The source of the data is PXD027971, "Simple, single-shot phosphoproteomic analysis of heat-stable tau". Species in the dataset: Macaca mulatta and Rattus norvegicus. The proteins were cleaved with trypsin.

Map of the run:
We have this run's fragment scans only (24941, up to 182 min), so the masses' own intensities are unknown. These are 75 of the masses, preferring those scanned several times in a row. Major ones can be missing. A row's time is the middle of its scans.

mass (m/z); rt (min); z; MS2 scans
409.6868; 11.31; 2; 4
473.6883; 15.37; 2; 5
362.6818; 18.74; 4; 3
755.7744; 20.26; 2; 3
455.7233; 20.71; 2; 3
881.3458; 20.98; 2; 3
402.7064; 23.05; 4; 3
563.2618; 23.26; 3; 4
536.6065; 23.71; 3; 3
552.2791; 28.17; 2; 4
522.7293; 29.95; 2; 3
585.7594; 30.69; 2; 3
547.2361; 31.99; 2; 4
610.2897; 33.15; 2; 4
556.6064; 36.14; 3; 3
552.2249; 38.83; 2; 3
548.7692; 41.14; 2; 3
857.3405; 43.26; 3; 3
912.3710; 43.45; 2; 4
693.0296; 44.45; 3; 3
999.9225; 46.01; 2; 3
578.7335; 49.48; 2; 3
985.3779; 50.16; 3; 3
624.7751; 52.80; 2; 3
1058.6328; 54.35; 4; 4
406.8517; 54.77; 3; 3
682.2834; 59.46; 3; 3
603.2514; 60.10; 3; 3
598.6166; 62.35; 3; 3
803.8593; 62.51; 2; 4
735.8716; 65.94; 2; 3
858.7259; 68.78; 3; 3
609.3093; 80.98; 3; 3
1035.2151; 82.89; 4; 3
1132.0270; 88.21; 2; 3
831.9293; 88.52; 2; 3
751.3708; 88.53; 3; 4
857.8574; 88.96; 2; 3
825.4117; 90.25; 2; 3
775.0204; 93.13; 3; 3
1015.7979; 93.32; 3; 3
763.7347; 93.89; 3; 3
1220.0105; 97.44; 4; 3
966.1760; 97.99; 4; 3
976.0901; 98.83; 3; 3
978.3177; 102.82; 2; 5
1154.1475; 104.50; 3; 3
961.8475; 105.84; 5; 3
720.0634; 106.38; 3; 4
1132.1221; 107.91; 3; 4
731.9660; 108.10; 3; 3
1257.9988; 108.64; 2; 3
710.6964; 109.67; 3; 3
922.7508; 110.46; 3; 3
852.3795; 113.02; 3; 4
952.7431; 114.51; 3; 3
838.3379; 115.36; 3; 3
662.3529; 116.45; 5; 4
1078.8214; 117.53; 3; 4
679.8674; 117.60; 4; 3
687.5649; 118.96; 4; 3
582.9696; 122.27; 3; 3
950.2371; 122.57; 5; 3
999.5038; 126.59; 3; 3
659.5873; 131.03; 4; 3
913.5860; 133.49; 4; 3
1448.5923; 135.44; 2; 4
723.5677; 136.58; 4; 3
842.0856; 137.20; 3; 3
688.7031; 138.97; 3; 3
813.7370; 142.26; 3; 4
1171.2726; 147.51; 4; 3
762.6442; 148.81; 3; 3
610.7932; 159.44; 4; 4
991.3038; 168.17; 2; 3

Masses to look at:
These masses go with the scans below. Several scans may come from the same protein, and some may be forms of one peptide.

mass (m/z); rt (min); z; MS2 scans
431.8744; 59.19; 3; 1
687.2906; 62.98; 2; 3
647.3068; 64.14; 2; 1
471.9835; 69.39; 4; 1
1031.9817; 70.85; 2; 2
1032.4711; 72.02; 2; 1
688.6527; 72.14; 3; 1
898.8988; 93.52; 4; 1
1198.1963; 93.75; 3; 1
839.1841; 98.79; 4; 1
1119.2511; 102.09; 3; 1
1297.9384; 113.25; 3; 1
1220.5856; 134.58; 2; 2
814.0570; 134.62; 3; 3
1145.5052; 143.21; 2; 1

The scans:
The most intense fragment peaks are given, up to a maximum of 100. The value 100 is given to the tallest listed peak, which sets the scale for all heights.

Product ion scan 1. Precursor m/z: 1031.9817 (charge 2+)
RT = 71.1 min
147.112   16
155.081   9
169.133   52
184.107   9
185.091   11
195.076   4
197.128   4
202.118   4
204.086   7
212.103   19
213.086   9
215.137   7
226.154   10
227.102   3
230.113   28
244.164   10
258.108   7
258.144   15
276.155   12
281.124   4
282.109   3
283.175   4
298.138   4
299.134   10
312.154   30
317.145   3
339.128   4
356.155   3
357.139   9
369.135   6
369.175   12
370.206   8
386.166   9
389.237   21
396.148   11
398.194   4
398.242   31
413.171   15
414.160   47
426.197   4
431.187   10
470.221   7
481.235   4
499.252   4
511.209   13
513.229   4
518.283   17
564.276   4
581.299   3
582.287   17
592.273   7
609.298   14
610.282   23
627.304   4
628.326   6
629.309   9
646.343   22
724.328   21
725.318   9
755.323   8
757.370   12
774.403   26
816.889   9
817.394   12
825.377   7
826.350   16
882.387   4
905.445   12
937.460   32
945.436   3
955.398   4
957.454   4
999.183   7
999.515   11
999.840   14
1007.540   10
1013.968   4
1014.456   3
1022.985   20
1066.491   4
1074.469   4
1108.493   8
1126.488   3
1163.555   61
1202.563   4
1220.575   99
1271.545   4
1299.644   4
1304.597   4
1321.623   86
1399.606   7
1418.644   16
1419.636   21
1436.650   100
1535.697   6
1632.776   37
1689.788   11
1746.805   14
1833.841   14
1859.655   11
Peptide call: QTSGGPVDTGPEYQQELEK
Match confidence: near certain
Could also be: none found
Ions assigned: 147.112 [y1]; 276.155 [y2]; 389.237 [y3]; 518.283 [y4]; 646.343 [y5]; 774.403 [y6]; 937.460 [y7]; 1066.491 [y8]; 1163.555 [y9]; 582.287 [y9++]; 1220.575 [y10]; 1321.623 [y11]; 1436.650 [y12]; 1632.776 [y14]; 816.889 [y14++]; 1689.788 [y15]; 1746.805 [y16]; 1833.841 [y17]; 230.113 [b2]; 317.145 [b3]; 431.187 [b5]; 627.304 [b7]; 1126.488 [b12]; 258.144 [y2-H2O]; 628.326 [y5-H2O]; 629.309 [y5-NH3]; 757.370 [y6-NH3]; 1202.563 [y10-H2O]; 1304.597 [y11-NH3]; 1418.644 [y12-H2O]; 1419.636 [y12-NH3]; 212.103 [b2-H2O]; 213.086 [b2-NH3]; 299.134 [b3-H2O]; 356.155 [b4-H2O]; 357.139 [b4-NH3]; 413.171 [b5-H2O]; 414.160 [b5-NH3]; 511.209 [b6-NH3]; 609.298 [b7-H2O]; 610.282 [b7-NH3]; 724.328 [b8-H2O]; 825.377 [b9-H2O]; 826.350 [b9-NH3]; 882.387 [b10-H2O]; 1108.493 [b12-H2O]; 1271.545 [b13-H2O]; 1399.606 [b14-H2O]; 202.118 [a2]; 1022.985 [parent-H2O++]; 155.081 [internal GP]; 169.133 [internal PV-CO]; 197.128 [internal PV]; 227.102 [internal PE]; 258.108 [internal QE]; 312.154 [internal PVD]; 369.175 [internal GPVD]; 386.166 [internal QQE]; 470.221 [internal PVDTG]; 499.252 [internal QQEL]; 817.394 [y14++ iso1]

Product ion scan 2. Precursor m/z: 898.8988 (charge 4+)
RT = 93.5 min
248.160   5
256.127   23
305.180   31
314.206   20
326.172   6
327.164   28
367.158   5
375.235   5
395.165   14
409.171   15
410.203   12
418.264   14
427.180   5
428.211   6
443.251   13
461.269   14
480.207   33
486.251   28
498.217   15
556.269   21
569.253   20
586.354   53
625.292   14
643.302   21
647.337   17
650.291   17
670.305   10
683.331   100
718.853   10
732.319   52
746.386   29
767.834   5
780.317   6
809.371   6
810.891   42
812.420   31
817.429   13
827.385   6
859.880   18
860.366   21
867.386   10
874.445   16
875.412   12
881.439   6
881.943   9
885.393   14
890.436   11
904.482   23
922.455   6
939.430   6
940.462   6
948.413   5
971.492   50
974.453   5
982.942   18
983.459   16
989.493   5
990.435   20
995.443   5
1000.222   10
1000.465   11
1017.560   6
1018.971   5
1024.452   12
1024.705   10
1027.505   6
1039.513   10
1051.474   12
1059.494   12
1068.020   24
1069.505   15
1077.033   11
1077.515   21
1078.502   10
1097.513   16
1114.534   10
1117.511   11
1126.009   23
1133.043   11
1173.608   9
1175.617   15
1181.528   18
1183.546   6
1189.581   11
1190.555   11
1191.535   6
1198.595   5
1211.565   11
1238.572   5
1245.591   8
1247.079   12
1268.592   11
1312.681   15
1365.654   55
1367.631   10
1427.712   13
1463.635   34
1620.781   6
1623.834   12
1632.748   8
Peptide call: [Acetyl]-AEPSAATQSPSISSSSSGAEPSAPGGGGS[Phospho]PGAC[Carbamidomethyl]PALGTK
Match confidence: near certain
Could also be: none found
Ions assigned: 248.160 [y2]; 305.180 [y3]; 418.264 [y4]; 586.354 [y6]; 746.386 [y7]; 817.429 [y8]; 874.445 [y9]; 971.492 [y10]; 486.251 [y10++]; 1463.635 [y16]; 732.319 [y16++]; 767.834 [y17++]; 859.880 [y19++]; 427.180 [b4]; 498.217 [b5]; 569.253 [b6]; 670.305 [b7]; 885.393 [b9]; 1211.565 [y14-H3PO4]; 1268.592 [y15-H3PO4]; 1365.654 [y16-H3PO4]; 683.331 [y16-H3PO4++]; 718.853 [y17-H3PO4++]; 1620.781 [y19-H3PO4]; 810.891 [y19-H3PO4++]; 875.412 [y20-H3PO4++]; 939.430 [y22-H3PO4++]; 982.942 [y23-H3PO4++]; 409.171 [b4-H2O]; 480.207 [b5-H2O]; 867.386 [b9-H2O]; 1051.474 [b11-H2O]; 256.127 [internal PSA]; 327.164 [internal PSAA]; 410.203 [internal PSAPG]; 428.211 [internal PSAAT]; 556.269 [internal PSAATQ]

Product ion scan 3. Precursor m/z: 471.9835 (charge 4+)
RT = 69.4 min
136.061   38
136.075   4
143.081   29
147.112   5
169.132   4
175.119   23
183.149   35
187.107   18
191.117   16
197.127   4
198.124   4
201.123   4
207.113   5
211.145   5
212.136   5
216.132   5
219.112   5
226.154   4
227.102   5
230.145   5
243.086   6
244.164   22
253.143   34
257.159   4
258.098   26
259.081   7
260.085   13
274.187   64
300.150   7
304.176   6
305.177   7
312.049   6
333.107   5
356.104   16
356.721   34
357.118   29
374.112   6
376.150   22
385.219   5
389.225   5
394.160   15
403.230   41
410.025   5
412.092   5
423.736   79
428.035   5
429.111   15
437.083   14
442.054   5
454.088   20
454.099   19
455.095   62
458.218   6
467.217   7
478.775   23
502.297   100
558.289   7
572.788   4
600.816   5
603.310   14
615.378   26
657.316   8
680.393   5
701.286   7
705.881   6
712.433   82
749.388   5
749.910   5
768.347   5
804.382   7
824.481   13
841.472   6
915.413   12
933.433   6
Peptide call: AAFSKDES[Phospho]KEPIVEVR
Match confidence: very likely
Could also be: AAFS[Phospho]KDESKEPIVEVR (long shot)
These differ only in where the modification sits.
Ions assigned under the best match: 175.119 [y1]; 274.187 [y2]; 403.230 [y3]; 502.297 [y4]; 615.378 [y5]; 712.433 [y6]; 356.721 [y6++]; 841.472 [y7]; 143.081 [b2]; 253.143 [b5++]; 257.159 [y2-NH3]; 385.219 [y3-H2O]; 705.881 [y12-H3PO4++]

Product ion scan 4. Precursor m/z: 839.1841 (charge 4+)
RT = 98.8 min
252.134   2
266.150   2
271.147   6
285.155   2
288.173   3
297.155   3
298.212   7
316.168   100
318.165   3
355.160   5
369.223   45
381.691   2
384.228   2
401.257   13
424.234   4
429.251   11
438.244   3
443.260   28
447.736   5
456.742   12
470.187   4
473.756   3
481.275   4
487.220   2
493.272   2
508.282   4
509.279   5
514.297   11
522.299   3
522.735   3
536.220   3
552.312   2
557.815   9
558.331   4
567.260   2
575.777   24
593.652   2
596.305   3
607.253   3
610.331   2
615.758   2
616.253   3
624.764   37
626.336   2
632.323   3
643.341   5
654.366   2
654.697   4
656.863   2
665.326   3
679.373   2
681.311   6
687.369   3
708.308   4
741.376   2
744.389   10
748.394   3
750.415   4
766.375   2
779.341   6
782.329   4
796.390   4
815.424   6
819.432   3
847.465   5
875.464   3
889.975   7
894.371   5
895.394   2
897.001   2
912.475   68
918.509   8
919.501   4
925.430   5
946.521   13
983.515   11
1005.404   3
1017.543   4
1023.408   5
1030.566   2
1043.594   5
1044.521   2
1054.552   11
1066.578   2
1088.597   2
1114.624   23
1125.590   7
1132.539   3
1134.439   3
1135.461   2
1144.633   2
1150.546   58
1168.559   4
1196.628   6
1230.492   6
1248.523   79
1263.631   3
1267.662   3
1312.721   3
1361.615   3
Peptide call: APPASKPTPAPVPTPTGAAS[Phospho]PLAAAAAPATEAPQAK
Match confidence: very likely
Could also be: APPASKPTPAPVPTPT[Phospho]GAASPLAAAAAPATEAPQAK (long shot)
These differ only in where the modification sits.
Ions assigned under the best match: 443.260 [y4]; 514.297 [y5]; 643.341 [y6]; 744.389 [y7]; 815.424 [y8]; 912.475 [y9]; 456.742 [y9++]; 983.515 [y10]; 1054.552 [y11]; 1125.590 [y12]; 1196.628 [y13]; 1267.662 [y14]; 266.150 [b3]; 552.312 [b6]; 750.415 [b8]; 847.465 [b9]; 424.234 [b9++]; 918.509 [b10]; 508.282 [b11++]; 1114.624 [b12]; 557.815 [b12++]; 1312.721 [b14]; 656.863 [b14++]; 447.736 [y9-H2O++]; 889.975 [b20-H3PO4++]; 1030.566 [b23-H3PO4++]; 285.155 [internal AAAA]; 297.155 [internal APQ]; 481.275 [internal PPASK]

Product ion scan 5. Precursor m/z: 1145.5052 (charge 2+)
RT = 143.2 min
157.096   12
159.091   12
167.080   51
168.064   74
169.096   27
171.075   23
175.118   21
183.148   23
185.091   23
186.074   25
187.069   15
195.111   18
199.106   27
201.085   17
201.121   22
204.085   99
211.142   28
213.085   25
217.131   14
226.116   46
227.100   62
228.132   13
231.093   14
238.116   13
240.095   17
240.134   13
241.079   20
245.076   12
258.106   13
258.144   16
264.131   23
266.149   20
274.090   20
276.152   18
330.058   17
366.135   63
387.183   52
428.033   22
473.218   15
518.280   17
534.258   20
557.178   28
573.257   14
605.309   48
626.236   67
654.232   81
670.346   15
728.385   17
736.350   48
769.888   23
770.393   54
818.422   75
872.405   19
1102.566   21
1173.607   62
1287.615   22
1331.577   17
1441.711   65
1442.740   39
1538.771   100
Peptide call: [Gln->pyro-Glu]-QMNMS[Phospho]PPPGNAGPVIMSIEEK
Match confidence: toss-up
Could also be: [Gln->pyro-Glu]-QMNMS[Phospho]PPPGNAGPVIMSLEEK (toss-up)
Mass alone cannot separate the I and L versions.
Ions assigned under the best match: 276.152 [y2]; 518.280 [y4]; 605.309 [y5]; 736.350 [y6]; 1102.566 [y10]; 1173.607 [y11]; 1441.711 [y14]; 1538.771 [y15]; 769.888 [y15++]; 818.422 [y16++]; 258.144 [y2-H2O]; 387.183 [y3-H2O]; 557.178 [b5-H3PO4]; 654.232 [b6-H3PO4]; 226.116 [internal AGP]; 534.258 [internal PPPGNA]

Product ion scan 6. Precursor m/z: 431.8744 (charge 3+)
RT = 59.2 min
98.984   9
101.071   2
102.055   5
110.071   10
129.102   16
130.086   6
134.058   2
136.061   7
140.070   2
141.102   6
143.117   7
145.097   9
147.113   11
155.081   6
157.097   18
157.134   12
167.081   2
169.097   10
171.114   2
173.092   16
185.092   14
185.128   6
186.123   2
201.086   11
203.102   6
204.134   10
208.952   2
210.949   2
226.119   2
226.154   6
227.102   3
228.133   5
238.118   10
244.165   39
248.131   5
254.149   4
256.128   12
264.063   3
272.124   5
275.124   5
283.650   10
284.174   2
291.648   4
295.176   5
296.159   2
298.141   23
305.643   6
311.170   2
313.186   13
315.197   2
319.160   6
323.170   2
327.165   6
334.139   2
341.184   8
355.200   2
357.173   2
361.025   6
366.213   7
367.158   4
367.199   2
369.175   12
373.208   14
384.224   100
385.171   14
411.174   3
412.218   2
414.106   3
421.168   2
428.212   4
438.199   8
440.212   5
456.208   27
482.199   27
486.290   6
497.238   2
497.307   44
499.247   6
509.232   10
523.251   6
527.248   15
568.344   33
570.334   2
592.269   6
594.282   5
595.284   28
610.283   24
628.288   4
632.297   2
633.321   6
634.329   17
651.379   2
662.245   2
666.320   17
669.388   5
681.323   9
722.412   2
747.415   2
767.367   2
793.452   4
Peptide call: SPAEAATALAS[Phospho]PK
Match confidence: near certain
Could also be: none found
Ions assigned: 147.113 [y1]; 244.165 [y2]; 482.199 [y4]; 595.284 [y5]; 666.320 [y6]; 767.367 [y7]; 185.092 [b2]; 256.128 [b3]; 385.171 [b4]; 456.208 [b5]; 527.248 [b6]; 628.288 [b7]; 129.102 [y1-H2O]; 130.086 [y1-NH3]; 226.154 [y2-H2O]; 313.186 [y3-H3PO4]; 384.224 [y4-H3PO4]; 497.307 [y5-H3PO4]; 568.344 [y6-H3PO4]; 669.388 [y7-H3PO4]; 167.081 [b2-H2O]; 238.118 [b3-H2O]; 367.158 [b4-H2O]; 438.199 [b5-H2O]; 509.232 [b6-H2O]; 610.283 [b7-H2O]; 681.323 [b8-H2O]; 157.097 [a2]; 228.133 [a3]; 357.173 [a4]; 428.212 [a5]; 499.247 [a6]; 141.102 [internal PA-CO]; 145.097 [internal AT-CO]; 155.081 [internal AT-H2O]; 157.134 [internal AL-CO]; 169.097 [internal PA]; 173.092 [internal AT]; 185.128 [internal AL]; 201.086 [internal AE]; 272.124 [internal AEA]; 298.141 [internal PAE]; 369.175 [internal PAEA]; 440.212 [internal PAEAA]; 102.055 [imm(E)]

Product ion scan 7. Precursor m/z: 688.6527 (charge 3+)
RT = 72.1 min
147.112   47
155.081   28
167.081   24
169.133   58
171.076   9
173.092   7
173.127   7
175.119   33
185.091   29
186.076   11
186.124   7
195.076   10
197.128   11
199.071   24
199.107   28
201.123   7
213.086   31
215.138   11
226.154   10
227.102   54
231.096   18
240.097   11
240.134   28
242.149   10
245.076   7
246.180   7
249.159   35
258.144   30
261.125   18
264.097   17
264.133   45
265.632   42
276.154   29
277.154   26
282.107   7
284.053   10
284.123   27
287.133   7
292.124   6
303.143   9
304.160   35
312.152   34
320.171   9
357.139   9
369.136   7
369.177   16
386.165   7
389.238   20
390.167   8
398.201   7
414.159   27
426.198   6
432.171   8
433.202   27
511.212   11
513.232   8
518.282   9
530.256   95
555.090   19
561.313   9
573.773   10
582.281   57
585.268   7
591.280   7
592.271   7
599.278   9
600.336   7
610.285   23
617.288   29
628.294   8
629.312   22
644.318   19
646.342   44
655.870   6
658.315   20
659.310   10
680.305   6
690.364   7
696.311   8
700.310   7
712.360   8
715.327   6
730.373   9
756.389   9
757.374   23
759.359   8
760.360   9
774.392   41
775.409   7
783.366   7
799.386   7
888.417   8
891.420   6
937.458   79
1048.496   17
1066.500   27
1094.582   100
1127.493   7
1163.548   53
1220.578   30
Compared with scan 1, the neutral mass is about 0.99 Da heavier. The peaks in common include that scan's y4, y5, y6, y7, y8, y9, y9++ and y10. Moved by the same mass: that scan's b2 to 231.096, b5 to 432.171, b7 to 628.294, b12 to 1127.493.
Peptide call: Q[Deamidated]TSGGPVDTGPEYQQELEK
Match confidence: near certain
Could also be: none found
Ions assigned: 147.112 [y1]; 276.154 [y2]; 389.238 [y3]; 518.282 [y4]; 646.342 [y5]; 774.392 [y6]; 937.458 [y7]; 1066.500 [y8]; 1163.548 [y9]; 582.281 [y9++]; 1220.578 [y10]; 231.096 [b2]; 432.171 [b5]; 628.294 [b7]; 1127.493 [b12]; 258.144 [y2-H2O]; 629.312 [y5-NH3]; 756.389 [y6-H2O]; 757.374 [y6-NH3]; 1048.496 [y8-H2O]; 573.773 [y9-NH3++]; 759.359 [y13-H2O++]; 213.086 [b2-H2O]; 357.139 [b4-H2O]; 414.159 [b5-H2O]; 511.212 [b6-H2O]; 610.285 [b7-H2O]; 284.123 [internal GPE]; 312.152 [internal PVD]; 369.177 [internal GPVD]; 386.165 [internal QQE]; 390.167 [internal PEY]

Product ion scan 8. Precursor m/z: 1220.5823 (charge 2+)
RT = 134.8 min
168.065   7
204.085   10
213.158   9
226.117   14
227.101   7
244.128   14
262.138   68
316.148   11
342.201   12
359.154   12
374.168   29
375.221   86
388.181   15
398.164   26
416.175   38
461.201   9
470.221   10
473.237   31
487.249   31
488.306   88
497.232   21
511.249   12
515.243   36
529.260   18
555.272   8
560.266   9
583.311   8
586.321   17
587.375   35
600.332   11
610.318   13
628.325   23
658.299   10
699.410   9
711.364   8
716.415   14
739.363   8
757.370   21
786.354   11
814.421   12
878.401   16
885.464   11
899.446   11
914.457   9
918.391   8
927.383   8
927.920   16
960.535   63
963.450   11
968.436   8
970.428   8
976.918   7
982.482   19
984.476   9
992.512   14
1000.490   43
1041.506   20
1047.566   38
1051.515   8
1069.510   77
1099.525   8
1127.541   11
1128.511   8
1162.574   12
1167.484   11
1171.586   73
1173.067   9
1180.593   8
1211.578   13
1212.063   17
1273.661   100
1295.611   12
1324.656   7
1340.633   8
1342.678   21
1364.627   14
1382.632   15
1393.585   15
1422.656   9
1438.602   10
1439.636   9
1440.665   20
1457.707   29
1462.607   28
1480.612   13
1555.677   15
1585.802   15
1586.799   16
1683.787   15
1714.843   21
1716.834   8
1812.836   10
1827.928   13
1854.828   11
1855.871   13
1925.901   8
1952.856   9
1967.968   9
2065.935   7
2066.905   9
Peptide call: VSGDGVIEKDS[Phospho]PESPFEVIIDK
Match confidence: near certain
Could also be: none found
Ions assigned: 262.138 [y2]; 375.221 [y3]; 488.306 [y4]; 587.375 [y5]; 716.415 [y6]; 960.535 [y8]; 1047.566 [y9]; 1273.661 [y11]; 1440.665 [y12]; 1555.677 [y13]; 1683.787 [y14]; 1812.836 [y15]; 1925.901 [y16]; 963.450 [y16++]; 1041.506 [y18++]; 244.128 [b3]; 359.154 [b4]; 416.175 [b5]; 515.243 [b6]; 628.325 [b7]; 757.370 [b8]; 885.464 [b9]; 1000.490 [b10]; 1167.484 [b11]; 1393.585 [b13]; 1480.612 [b14]; 927.383 [b17++]; 1952.856 [b18]; 976.918 [b18++]; 2065.935 [b19]; 1342.678 [y12-H3PO4]; 1422.656 [y12-H2O]; 1457.707 [y13-H3PO4]; 1585.802 [y14-H3PO4]; 1714.843 [y15-H3PO4]; 1827.928 [y16-H3PO4]; 992.512 [y18-H3PO4++]; 226.117 [b3-H2O]; 398.164 [b5-H2O]; 497.232 [b6-H2O]; 610.318 [b7-H2O]; 739.363 [b8-H2O]; 982.482 [b10-H2O]; 1069.510 [b11-H3PO4]; 1295.611 [b13-H3PO4]; 1382.632 [b14-H3PO4]; 1462.607 [b14-H2O]; 878.401 [b17-H3PO4++]; 918.391 [b17-H2O++]; 1967.968 [b19-H3PO4]; 984.476 [b19-H3PO4++]; 388.181 [a5]; 487.249 [a6]; 600.332 [a7]; 1171.586 [parent-H3PO4++]; 1211.578 [parent-H2O++]; 1212.063 [parent-NH3++]; 213.158 [internal VI]; 227.101 [internal PE]; 342.201 [internal VIE]; 374.168 [internal PFE]; 461.201 [internal ESPF]; 473.237 [internal PFEV]; 586.321 [internal PFEVI]; 1586.799 [y14-H3PO4 iso1]

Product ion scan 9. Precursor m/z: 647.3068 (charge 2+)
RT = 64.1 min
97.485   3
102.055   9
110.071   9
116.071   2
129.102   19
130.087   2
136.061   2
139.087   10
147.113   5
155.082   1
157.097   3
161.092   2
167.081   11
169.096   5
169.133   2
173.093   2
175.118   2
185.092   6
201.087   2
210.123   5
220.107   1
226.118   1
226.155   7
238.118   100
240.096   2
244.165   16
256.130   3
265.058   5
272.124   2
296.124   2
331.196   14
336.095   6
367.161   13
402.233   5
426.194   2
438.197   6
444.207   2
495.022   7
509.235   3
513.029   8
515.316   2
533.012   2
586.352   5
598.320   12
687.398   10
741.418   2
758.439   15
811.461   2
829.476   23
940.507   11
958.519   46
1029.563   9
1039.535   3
Peptide call: S[Phospho]PAEAATALASPK
Match confidence: near certain
Could also be: none found
Ions assigned: 147.113 [y1]; 244.165 [y2]; 331.196 [y3]; 402.233 [y4]; 515.316 [y5]; 586.352 [y6]; 687.398 [y7]; 758.439 [y8]; 829.476 [y9]; 958.519 [y10]; 1029.563 [y11]; 265.058 [b2]; 336.095 [b3]; 129.102 [y1-H2O]; 130.087 [y1-NH3]; 226.155 [y2-H2O]; 741.418 [y8-NH3]; 811.461 [y9-H2O]; 940.507 [y10-H2O]; 167.081 [b2-H3PO4]; 238.118 [b3-H3PO4]; 367.161 [b4-H3PO4]; 438.197 [b5-H3PO4]; 509.235 [b6-H3PO4]; 598.320 [parent-H3PO4++]; 155.082 [internal AT-H2O]; 157.097 [internal SP-CO]; 169.096 [internal PA]; 173.093 [internal AT]; 185.092 [internal SP]; 201.087 [internal AE]; 256.130 [internal ASP]; 272.124 [internal AEA]; 102.055 [imm(E)]

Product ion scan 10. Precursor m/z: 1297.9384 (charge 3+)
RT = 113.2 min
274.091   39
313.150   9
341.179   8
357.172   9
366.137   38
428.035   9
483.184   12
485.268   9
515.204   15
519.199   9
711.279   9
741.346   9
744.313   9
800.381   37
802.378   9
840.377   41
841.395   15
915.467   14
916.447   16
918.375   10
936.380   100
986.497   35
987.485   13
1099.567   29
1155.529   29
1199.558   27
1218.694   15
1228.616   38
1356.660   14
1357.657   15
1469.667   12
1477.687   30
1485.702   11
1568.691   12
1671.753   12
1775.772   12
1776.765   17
Peptide call: KLAGDMGELALEGAEGQVEGSAPDKEAGN[Deamidated]QPQSSDGTASS at M+2
Match confidence: toss-up
Could also be: KLAGDMGELALEGAEGQVEGSAPDKEAGNQPQSSDGTASS at M+3 (long shot); KLAGDMGELALEGAEGQVEGSAPDKEAGNQ[Deamidated]PQSSDGTASS at M+2 (long shot); KLAGDMGELALEGAEGQ[Deamidated]VEGSAPDKEAGNQPQSSDGTASS at M+2 (long shot)
Deamidation and a 13C precursor both add about 1 Da.
Ions assigned under the best match: 711.279 [y8]; 936.380 [y10]; 1776.765 [y18]; 485.268 [b5]; 802.378 [b8]; 915.467 [b9]; 986.497 [b10]; 1099.567 [b11]; 1228.616 [b12]; 1356.660 [b14]; 1485.702 [b15]; 1477.687 [b30++]; 519.199 [y6-H2O]; 918.375 [y10-H2O]; 313.150 [internal PQS]; 341.179 [internal PDK]; 515.204 [internal PQSSD]; 1357.657 [b14 iso1]

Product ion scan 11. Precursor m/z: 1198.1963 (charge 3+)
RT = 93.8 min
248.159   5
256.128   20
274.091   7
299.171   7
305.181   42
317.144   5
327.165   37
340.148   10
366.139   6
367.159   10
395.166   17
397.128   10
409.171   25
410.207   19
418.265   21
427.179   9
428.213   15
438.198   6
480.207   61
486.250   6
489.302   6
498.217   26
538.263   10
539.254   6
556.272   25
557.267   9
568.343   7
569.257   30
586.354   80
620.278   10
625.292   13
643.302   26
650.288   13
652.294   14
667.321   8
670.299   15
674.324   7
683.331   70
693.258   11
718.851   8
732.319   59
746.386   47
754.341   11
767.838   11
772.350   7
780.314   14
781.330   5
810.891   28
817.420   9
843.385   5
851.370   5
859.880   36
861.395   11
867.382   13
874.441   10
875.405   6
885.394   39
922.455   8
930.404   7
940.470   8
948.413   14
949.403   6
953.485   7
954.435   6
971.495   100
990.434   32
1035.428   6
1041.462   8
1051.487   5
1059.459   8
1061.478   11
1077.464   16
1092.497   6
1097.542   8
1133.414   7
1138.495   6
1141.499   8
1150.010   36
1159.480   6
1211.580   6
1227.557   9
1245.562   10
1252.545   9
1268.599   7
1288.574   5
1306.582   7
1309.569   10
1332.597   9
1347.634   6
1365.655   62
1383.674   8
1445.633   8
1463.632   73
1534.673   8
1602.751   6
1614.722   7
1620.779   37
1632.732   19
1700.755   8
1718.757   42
The same neutral mass as scan 2, at another charge and at about the same time. The peaks in common include that scan's y8, y9, y10, y10++, y16, y16++, y17++ and y19++.
Peptide call: [Acetyl]-AEPSAATQSPSISSSSSGAEPSAPGGGGS[Phospho]PGAC[Carbamidomethyl]PALGTK
Match confidence: near certain
Could also be: none found
Ions assigned: 248.159 [y2]; 305.181 [y3]; 418.265 [y4]; 489.302 [y5]; 586.354 [y6]; 746.386 [y7]; 817.420 [y8]; 874.441 [y9]; 971.495 [y10]; 486.250 [y10++]; 1138.495 [y11]; 1252.545 [y13]; 1309.569 [y14]; 1463.632 [y16]; 732.319 [y16++]; 1534.673 [y17]; 767.838 [y17++]; 1718.757 [y19]; 859.880 [y19++]; 340.148 [b3]; 427.179 [b4]; 498.217 [b5]; 569.257 [b6]; 670.299 [b7]; 885.394 [b9]; 568.343 [y6-H2O]; 953.485 [y10-H2O]; 1097.542 [y12-H3PO4]; 1211.580 [y14-H3PO4]; 1268.599 [y15-H3PO4]; 1365.655 [y16-H3PO4]; 1445.633 [y16-H2O]; 683.331 [y16-H3PO4++]; 718.851 [y17-H3PO4++]; 1620.779 [y19-H3PO4]; 1700.755 [y19-H2O]; 810.891 [y19-H3PO4++]; 851.370 [y19-NH3++]; 875.405 [y20-H3PO4++]; 409.171 [b4-H2O]; 480.207 [b5-H2O]; 652.294 [b7-H2O]; 781.330 [b8-NH3]; 867.382 [b9-H2O]; 256.128 [internal PSA]; 317.144 [internal TQS]; 327.165 [internal PSAA]; 428.213 [internal PSAAT]; 556.272 [internal PSAATQ]

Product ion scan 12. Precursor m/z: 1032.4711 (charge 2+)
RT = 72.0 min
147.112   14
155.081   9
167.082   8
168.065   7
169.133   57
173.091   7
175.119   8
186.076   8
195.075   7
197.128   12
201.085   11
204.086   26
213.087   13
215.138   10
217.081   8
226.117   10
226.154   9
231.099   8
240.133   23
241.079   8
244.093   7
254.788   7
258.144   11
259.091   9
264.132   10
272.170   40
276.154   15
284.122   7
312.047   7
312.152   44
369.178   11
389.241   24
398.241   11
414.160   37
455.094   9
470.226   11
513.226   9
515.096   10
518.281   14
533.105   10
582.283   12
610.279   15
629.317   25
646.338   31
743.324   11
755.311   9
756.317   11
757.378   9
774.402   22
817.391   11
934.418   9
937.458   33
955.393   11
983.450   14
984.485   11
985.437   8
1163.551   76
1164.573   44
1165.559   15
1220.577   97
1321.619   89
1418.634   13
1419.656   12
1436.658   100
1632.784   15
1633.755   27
The same neutral mass as scan 7, in a different charge state and at about the same time. The peaks in common include scan 7's y3, y4, y5, y6, y7, y9, y9++ and y10.
Peptide call: Q[Deamidated]TSGGPVDTGPEYQQELEK
Match confidence: near certain
Could also be: none found
Ions assigned: 147.112 [y1]; 276.154 [y2]; 389.241 [y3]; 518.281 [y4]; 646.338 [y5]; 774.402 [y6]; 937.458 [y7]; 1163.551 [y9]; 582.283 [y9++]; 1220.577 [y10]; 1321.619 [y11]; 1436.658 [y12]; 1632.784 [y14]; 231.099 [b2]; 743.324 [b8]; 1418.634 [b14]; 258.144 [y2-H2O]; 629.317 [y5-NH3]; 757.378 [y6-NH3]; 1419.656 [y12-NH3]; 213.087 [b2-H2O]; 414.160 [b5-H2O]; 610.279 [b7-H2O]; 155.081 [internal GP]; 169.133 [internal PV-CO]; 197.128 [internal PV]; 217.081 [internal DT]; 284.122 [internal GPE]; 369.178 [internal GPVD]; 470.226 [internal PVDTG]

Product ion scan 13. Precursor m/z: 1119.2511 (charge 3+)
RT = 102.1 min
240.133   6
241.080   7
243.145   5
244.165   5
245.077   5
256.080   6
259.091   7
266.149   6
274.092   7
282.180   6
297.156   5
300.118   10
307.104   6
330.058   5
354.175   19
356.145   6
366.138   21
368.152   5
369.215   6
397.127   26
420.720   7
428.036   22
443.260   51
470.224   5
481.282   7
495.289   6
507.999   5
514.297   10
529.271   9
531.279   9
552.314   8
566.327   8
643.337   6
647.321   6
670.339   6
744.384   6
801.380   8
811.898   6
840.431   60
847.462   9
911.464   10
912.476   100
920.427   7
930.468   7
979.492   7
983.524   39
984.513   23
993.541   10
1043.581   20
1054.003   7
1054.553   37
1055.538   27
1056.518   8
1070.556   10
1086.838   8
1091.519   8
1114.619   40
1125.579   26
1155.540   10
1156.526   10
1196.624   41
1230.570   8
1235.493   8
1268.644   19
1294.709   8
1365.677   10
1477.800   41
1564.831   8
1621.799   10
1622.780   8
Peptide call: APPASKPTPAPVPT[Phospho]PTGAASPLAAAAAPATEAPQAK at M+2
Match confidence: likely
Could also be: APPASKPTPAPVPTPTGAAS[Phospho]PLAAAAAPATEAPQAK at M+2 (long shot); APPASKPTPAPVPTPT[Phospho]GAASPLAAAAAPATEAPQAK at M+2 (long shot)
These differ only in where the modification sits.
Ions assigned under the best match: 443.260 [y4]; 514.297 [y5]; 643.337 [y6]; 744.384 [y7]; 912.476 [y9]; 1054.553 [y11]; 1125.579 [y12]; 1196.624 [y13]; 1477.800 [y16]; 1564.831 [y17]; 266.149 [b3]; 552.314 [b6]; 847.462 [b9]; 1114.619 [b12]; 1294.709 [b14-H3PO4]; 240.133 [internal AAP]; 282.180 [internal PLA]; 297.156 [internal APQ]; 369.215 [internal ASPL]; 470.224 [internal PATEA]; 495.289 [internal PLAAAA]

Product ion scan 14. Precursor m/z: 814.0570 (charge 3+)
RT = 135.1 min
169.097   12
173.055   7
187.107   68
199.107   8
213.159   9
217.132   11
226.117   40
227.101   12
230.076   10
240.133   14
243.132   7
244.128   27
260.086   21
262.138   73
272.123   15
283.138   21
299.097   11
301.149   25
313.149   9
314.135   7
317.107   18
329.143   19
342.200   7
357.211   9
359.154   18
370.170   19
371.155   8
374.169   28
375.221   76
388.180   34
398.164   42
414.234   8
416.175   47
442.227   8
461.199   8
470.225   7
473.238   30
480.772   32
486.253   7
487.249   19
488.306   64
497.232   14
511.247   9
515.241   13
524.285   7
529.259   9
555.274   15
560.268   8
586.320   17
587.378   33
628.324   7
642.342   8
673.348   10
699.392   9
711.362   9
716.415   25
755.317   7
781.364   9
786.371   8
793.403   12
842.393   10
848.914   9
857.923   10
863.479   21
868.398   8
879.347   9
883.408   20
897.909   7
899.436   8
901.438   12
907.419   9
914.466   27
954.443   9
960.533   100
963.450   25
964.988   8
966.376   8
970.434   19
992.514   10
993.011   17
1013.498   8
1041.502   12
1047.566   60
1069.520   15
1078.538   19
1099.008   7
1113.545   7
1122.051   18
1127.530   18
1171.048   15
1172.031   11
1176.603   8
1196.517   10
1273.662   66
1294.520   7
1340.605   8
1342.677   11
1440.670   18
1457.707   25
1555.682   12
The same neutral mass as scan 8, at another charge and at about the same time. The peaks in common include that scan's y6, y8, y9, y11, y12, y13, y16++ and y18++.
Peptide call: VSGDGVIEKDS[Phospho]PESPFEVIIDK
Match confidence: near certain
Could also be: none found
Ions assigned: 262.138 [y2]; 375.221 [y3]; 488.306 [y4]; 587.378 [y5]; 716.415 [y6]; 863.479 [y7]; 960.533 [y8]; 480.772 [y8++]; 1047.566 [y9]; 524.285 [y9++]; 1176.603 [y10]; 1273.662 [y11]; 1440.670 [y12]; 1555.682 [y13]; 842.393 [y14++]; 963.450 [y16++]; 1041.502 [y18++]; 1099.008 [y19++]; 1127.530 [y20++]; 1171.048 [y21++]; 187.107 [b2]; 244.128 [b3]; 359.154 [b4]; 416.175 [b5]; 515.241 [b6]; 628.324 [b7]; 357.211 [y3-H2O]; 699.392 [y6-NH3]; 1342.677 [y12-H3PO4]; 1457.707 [y13-H3PO4]; 793.403 [y14-H3PO4++]; 857.923 [y15-H3PO4++]; 897.909 [y15-H2O++]; 914.466 [y16-H3PO4++]; 954.443 [y16-H2O++]; 992.514 [y18-H3PO4++]; 1078.538 [y20-H3PO4++]; 1122.051 [y21-H3PO4++]; 169.097 [b2-H2O]; 226.117 [b3-H2O]; 398.164 [b5-H2O]; 497.232 [b6-H2O]; 1069.520 [b11-H3PO4]; 388.180 [a5]; 487.249 [a6]; 173.055 [internal GD]; 199.107 [internal PE-CO]; 213.159 [internal VI]; 227.101 [internal PE]; 230.076 [internal GDG]; 243.132 [internal IE]; 260.086 [internal SGD]; 272.123 [internal DGV]; 314.135 [internal PES]; 317.107 [internal SGDG]; 329.143 [internal GDGV]; 342.200 [internal VIE]; 374.169 [internal PFE]; 461.199 [internal ESPF]; 473.238 [internal PFEV]; 486.253 [internal IEKD]; 586.320 [internal PFEVI]; 993.011 [y18-H3PO4++ iso1]

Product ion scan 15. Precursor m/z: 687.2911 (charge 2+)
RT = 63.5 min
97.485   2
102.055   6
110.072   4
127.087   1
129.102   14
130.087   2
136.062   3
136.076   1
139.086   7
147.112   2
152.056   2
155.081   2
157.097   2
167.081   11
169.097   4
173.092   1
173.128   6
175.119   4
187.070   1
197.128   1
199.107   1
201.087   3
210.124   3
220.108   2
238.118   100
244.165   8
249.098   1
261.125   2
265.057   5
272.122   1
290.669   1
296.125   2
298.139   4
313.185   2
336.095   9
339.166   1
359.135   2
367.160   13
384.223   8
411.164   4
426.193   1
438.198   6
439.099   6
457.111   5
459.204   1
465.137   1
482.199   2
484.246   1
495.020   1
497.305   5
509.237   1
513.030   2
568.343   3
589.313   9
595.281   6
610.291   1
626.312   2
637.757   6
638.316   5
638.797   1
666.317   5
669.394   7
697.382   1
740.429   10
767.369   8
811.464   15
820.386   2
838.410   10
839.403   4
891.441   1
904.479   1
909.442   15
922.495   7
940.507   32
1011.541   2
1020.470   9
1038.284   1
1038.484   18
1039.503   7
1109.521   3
Compared with scan 6, this peptide measures about 79.97 Da heavier. Shared peaks include scan 6's y1, y2, y4, y5, y6 and y7. Moved by the same mass: scan 6's b2 to 265.057, b3 to 336.095, b4 to 465.137.
Peptide call: S[Phospho]PAEAATALAS[Phospho]PK
Match confidence: near certain
Could also be: none found
Ions assigned: 147.112 [y1]; 244.165 [y2]; 411.164 [y3]; 482.199 [y4]; 595.281 [y5]; 666.317 [y6]; 767.369 [y7]; 838.410 [y8]; 909.442 [y9]; 1038.484 [y10]; 1109.521 [y11]; 265.057 [b2]; 336.095 [b3]; 465.137 [b4]; 129.102 [y1-H2O]; 130.087 [y1-NH3]; 313.185 [y3-H3PO4]; 384.223 [y4-H3PO4]; 497.305 [y5-H3PO4]; 568.343 [y6-H3PO4]; 669.394 [y7-H3PO4]; 740.429 [y8-H3PO4]; 811.464 [y9-H3PO4]; 940.507 [y10-H3PO4]; 1020.470 [y10-H2O]; 1011.541 [y11-H3PO4]; 167.081 [b2-H3PO4]; 238.118 [b3-H3PO4]; 367.160 [b4-H3PO4]; 438.198 [b5-H3PO4]; 509.237 [b6-H3PO4]; 155.081 [internal AT-H2O]; 169.097 [internal PA]; 173.092 [internal AT]; 201.087 [internal AE]; 272.122 [internal AEA]; 298.139 [internal PAE]; 102.055 [imm(E)]

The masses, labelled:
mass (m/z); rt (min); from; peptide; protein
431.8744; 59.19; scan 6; SPAEAATALAS[Phospho]PK; NCAM1
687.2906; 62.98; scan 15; S[Phospho]PAEAATALAS[Phospho]PK; NCAM1
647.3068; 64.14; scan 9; S[Phospho]PAEAATALASPK; NCAM1
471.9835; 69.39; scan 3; AAFSKDES[Phospho]KEPIVEVR (site uncertain); NCAM1
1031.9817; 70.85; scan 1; QTSGGPVDTGPEYQQELEK; ATP5PF
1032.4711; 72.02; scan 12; Q[Deamidated]TSGGPVDTGPEYQQELEK; ATP5PF
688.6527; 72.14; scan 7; Q[Deamidated]TSGGPVDTGPEYQQELEK; ATP5PF
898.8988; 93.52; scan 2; [Acetyl]-AEPSAATQSPSISSSSSGAEPSAPGGGGS[Phospho]PGAC[Carbamidomethyl]PALGTK; Reticulon (G7NCQ8)
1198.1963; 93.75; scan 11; [Acetyl]-AEPSAATQSPSISSSSSGAEPSAPGGGGS[Phospho]PGAC[Carbamidomethyl]PALGTK; Reticulon (G7NCQ8)
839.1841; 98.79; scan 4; APPASKPTPAPVPTPTGAAS[Phospho]PLAAAAAPATEAPQAK (site uncertain); NCAM1
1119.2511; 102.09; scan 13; APPASKPTPAPVPT[Phospho]PTGAASPLAAAAAPATEAPQAK at M+2 (site uncertain); NCAM1
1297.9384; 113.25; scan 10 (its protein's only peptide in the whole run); KLAGDMGELALEGAEGQVEGSAPDKEAGN[Deamidated]QPQSSDGTASS at M+2 (uncertain); PKIG (rests on one peptide)
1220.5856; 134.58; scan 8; VSGDGVIEKDS[Phospho]PESPFEVIIDK; Reticulon (G7NCQ8)
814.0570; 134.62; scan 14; VSGDGVIEKDS[Phospho]PESPFEVIIDK; Reticulon (G7NCQ8)
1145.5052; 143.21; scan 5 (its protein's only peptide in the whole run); [Gln->pyro-Glu]-QMNMS[Phospho]PPPGNAGPVIMSIEEK (I or L uncertain); PABPN1 (rests on one peptide)

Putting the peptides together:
- Scans 2, 8, 11 and 14: 2 peptides of Reticulon (EGK_06080, G7NCQ8). These scans cover residues 2-40 and 233-254 of its 1030 residues.
- Scans 3, 4, 6, 9, 13 and 15: 3 peptides of Neural cell adhesion molecule 1 (NCAM1, A0A1D5R867). These scans cover residues 766-781, 940-975 and 996-1008 of its 1119 residues.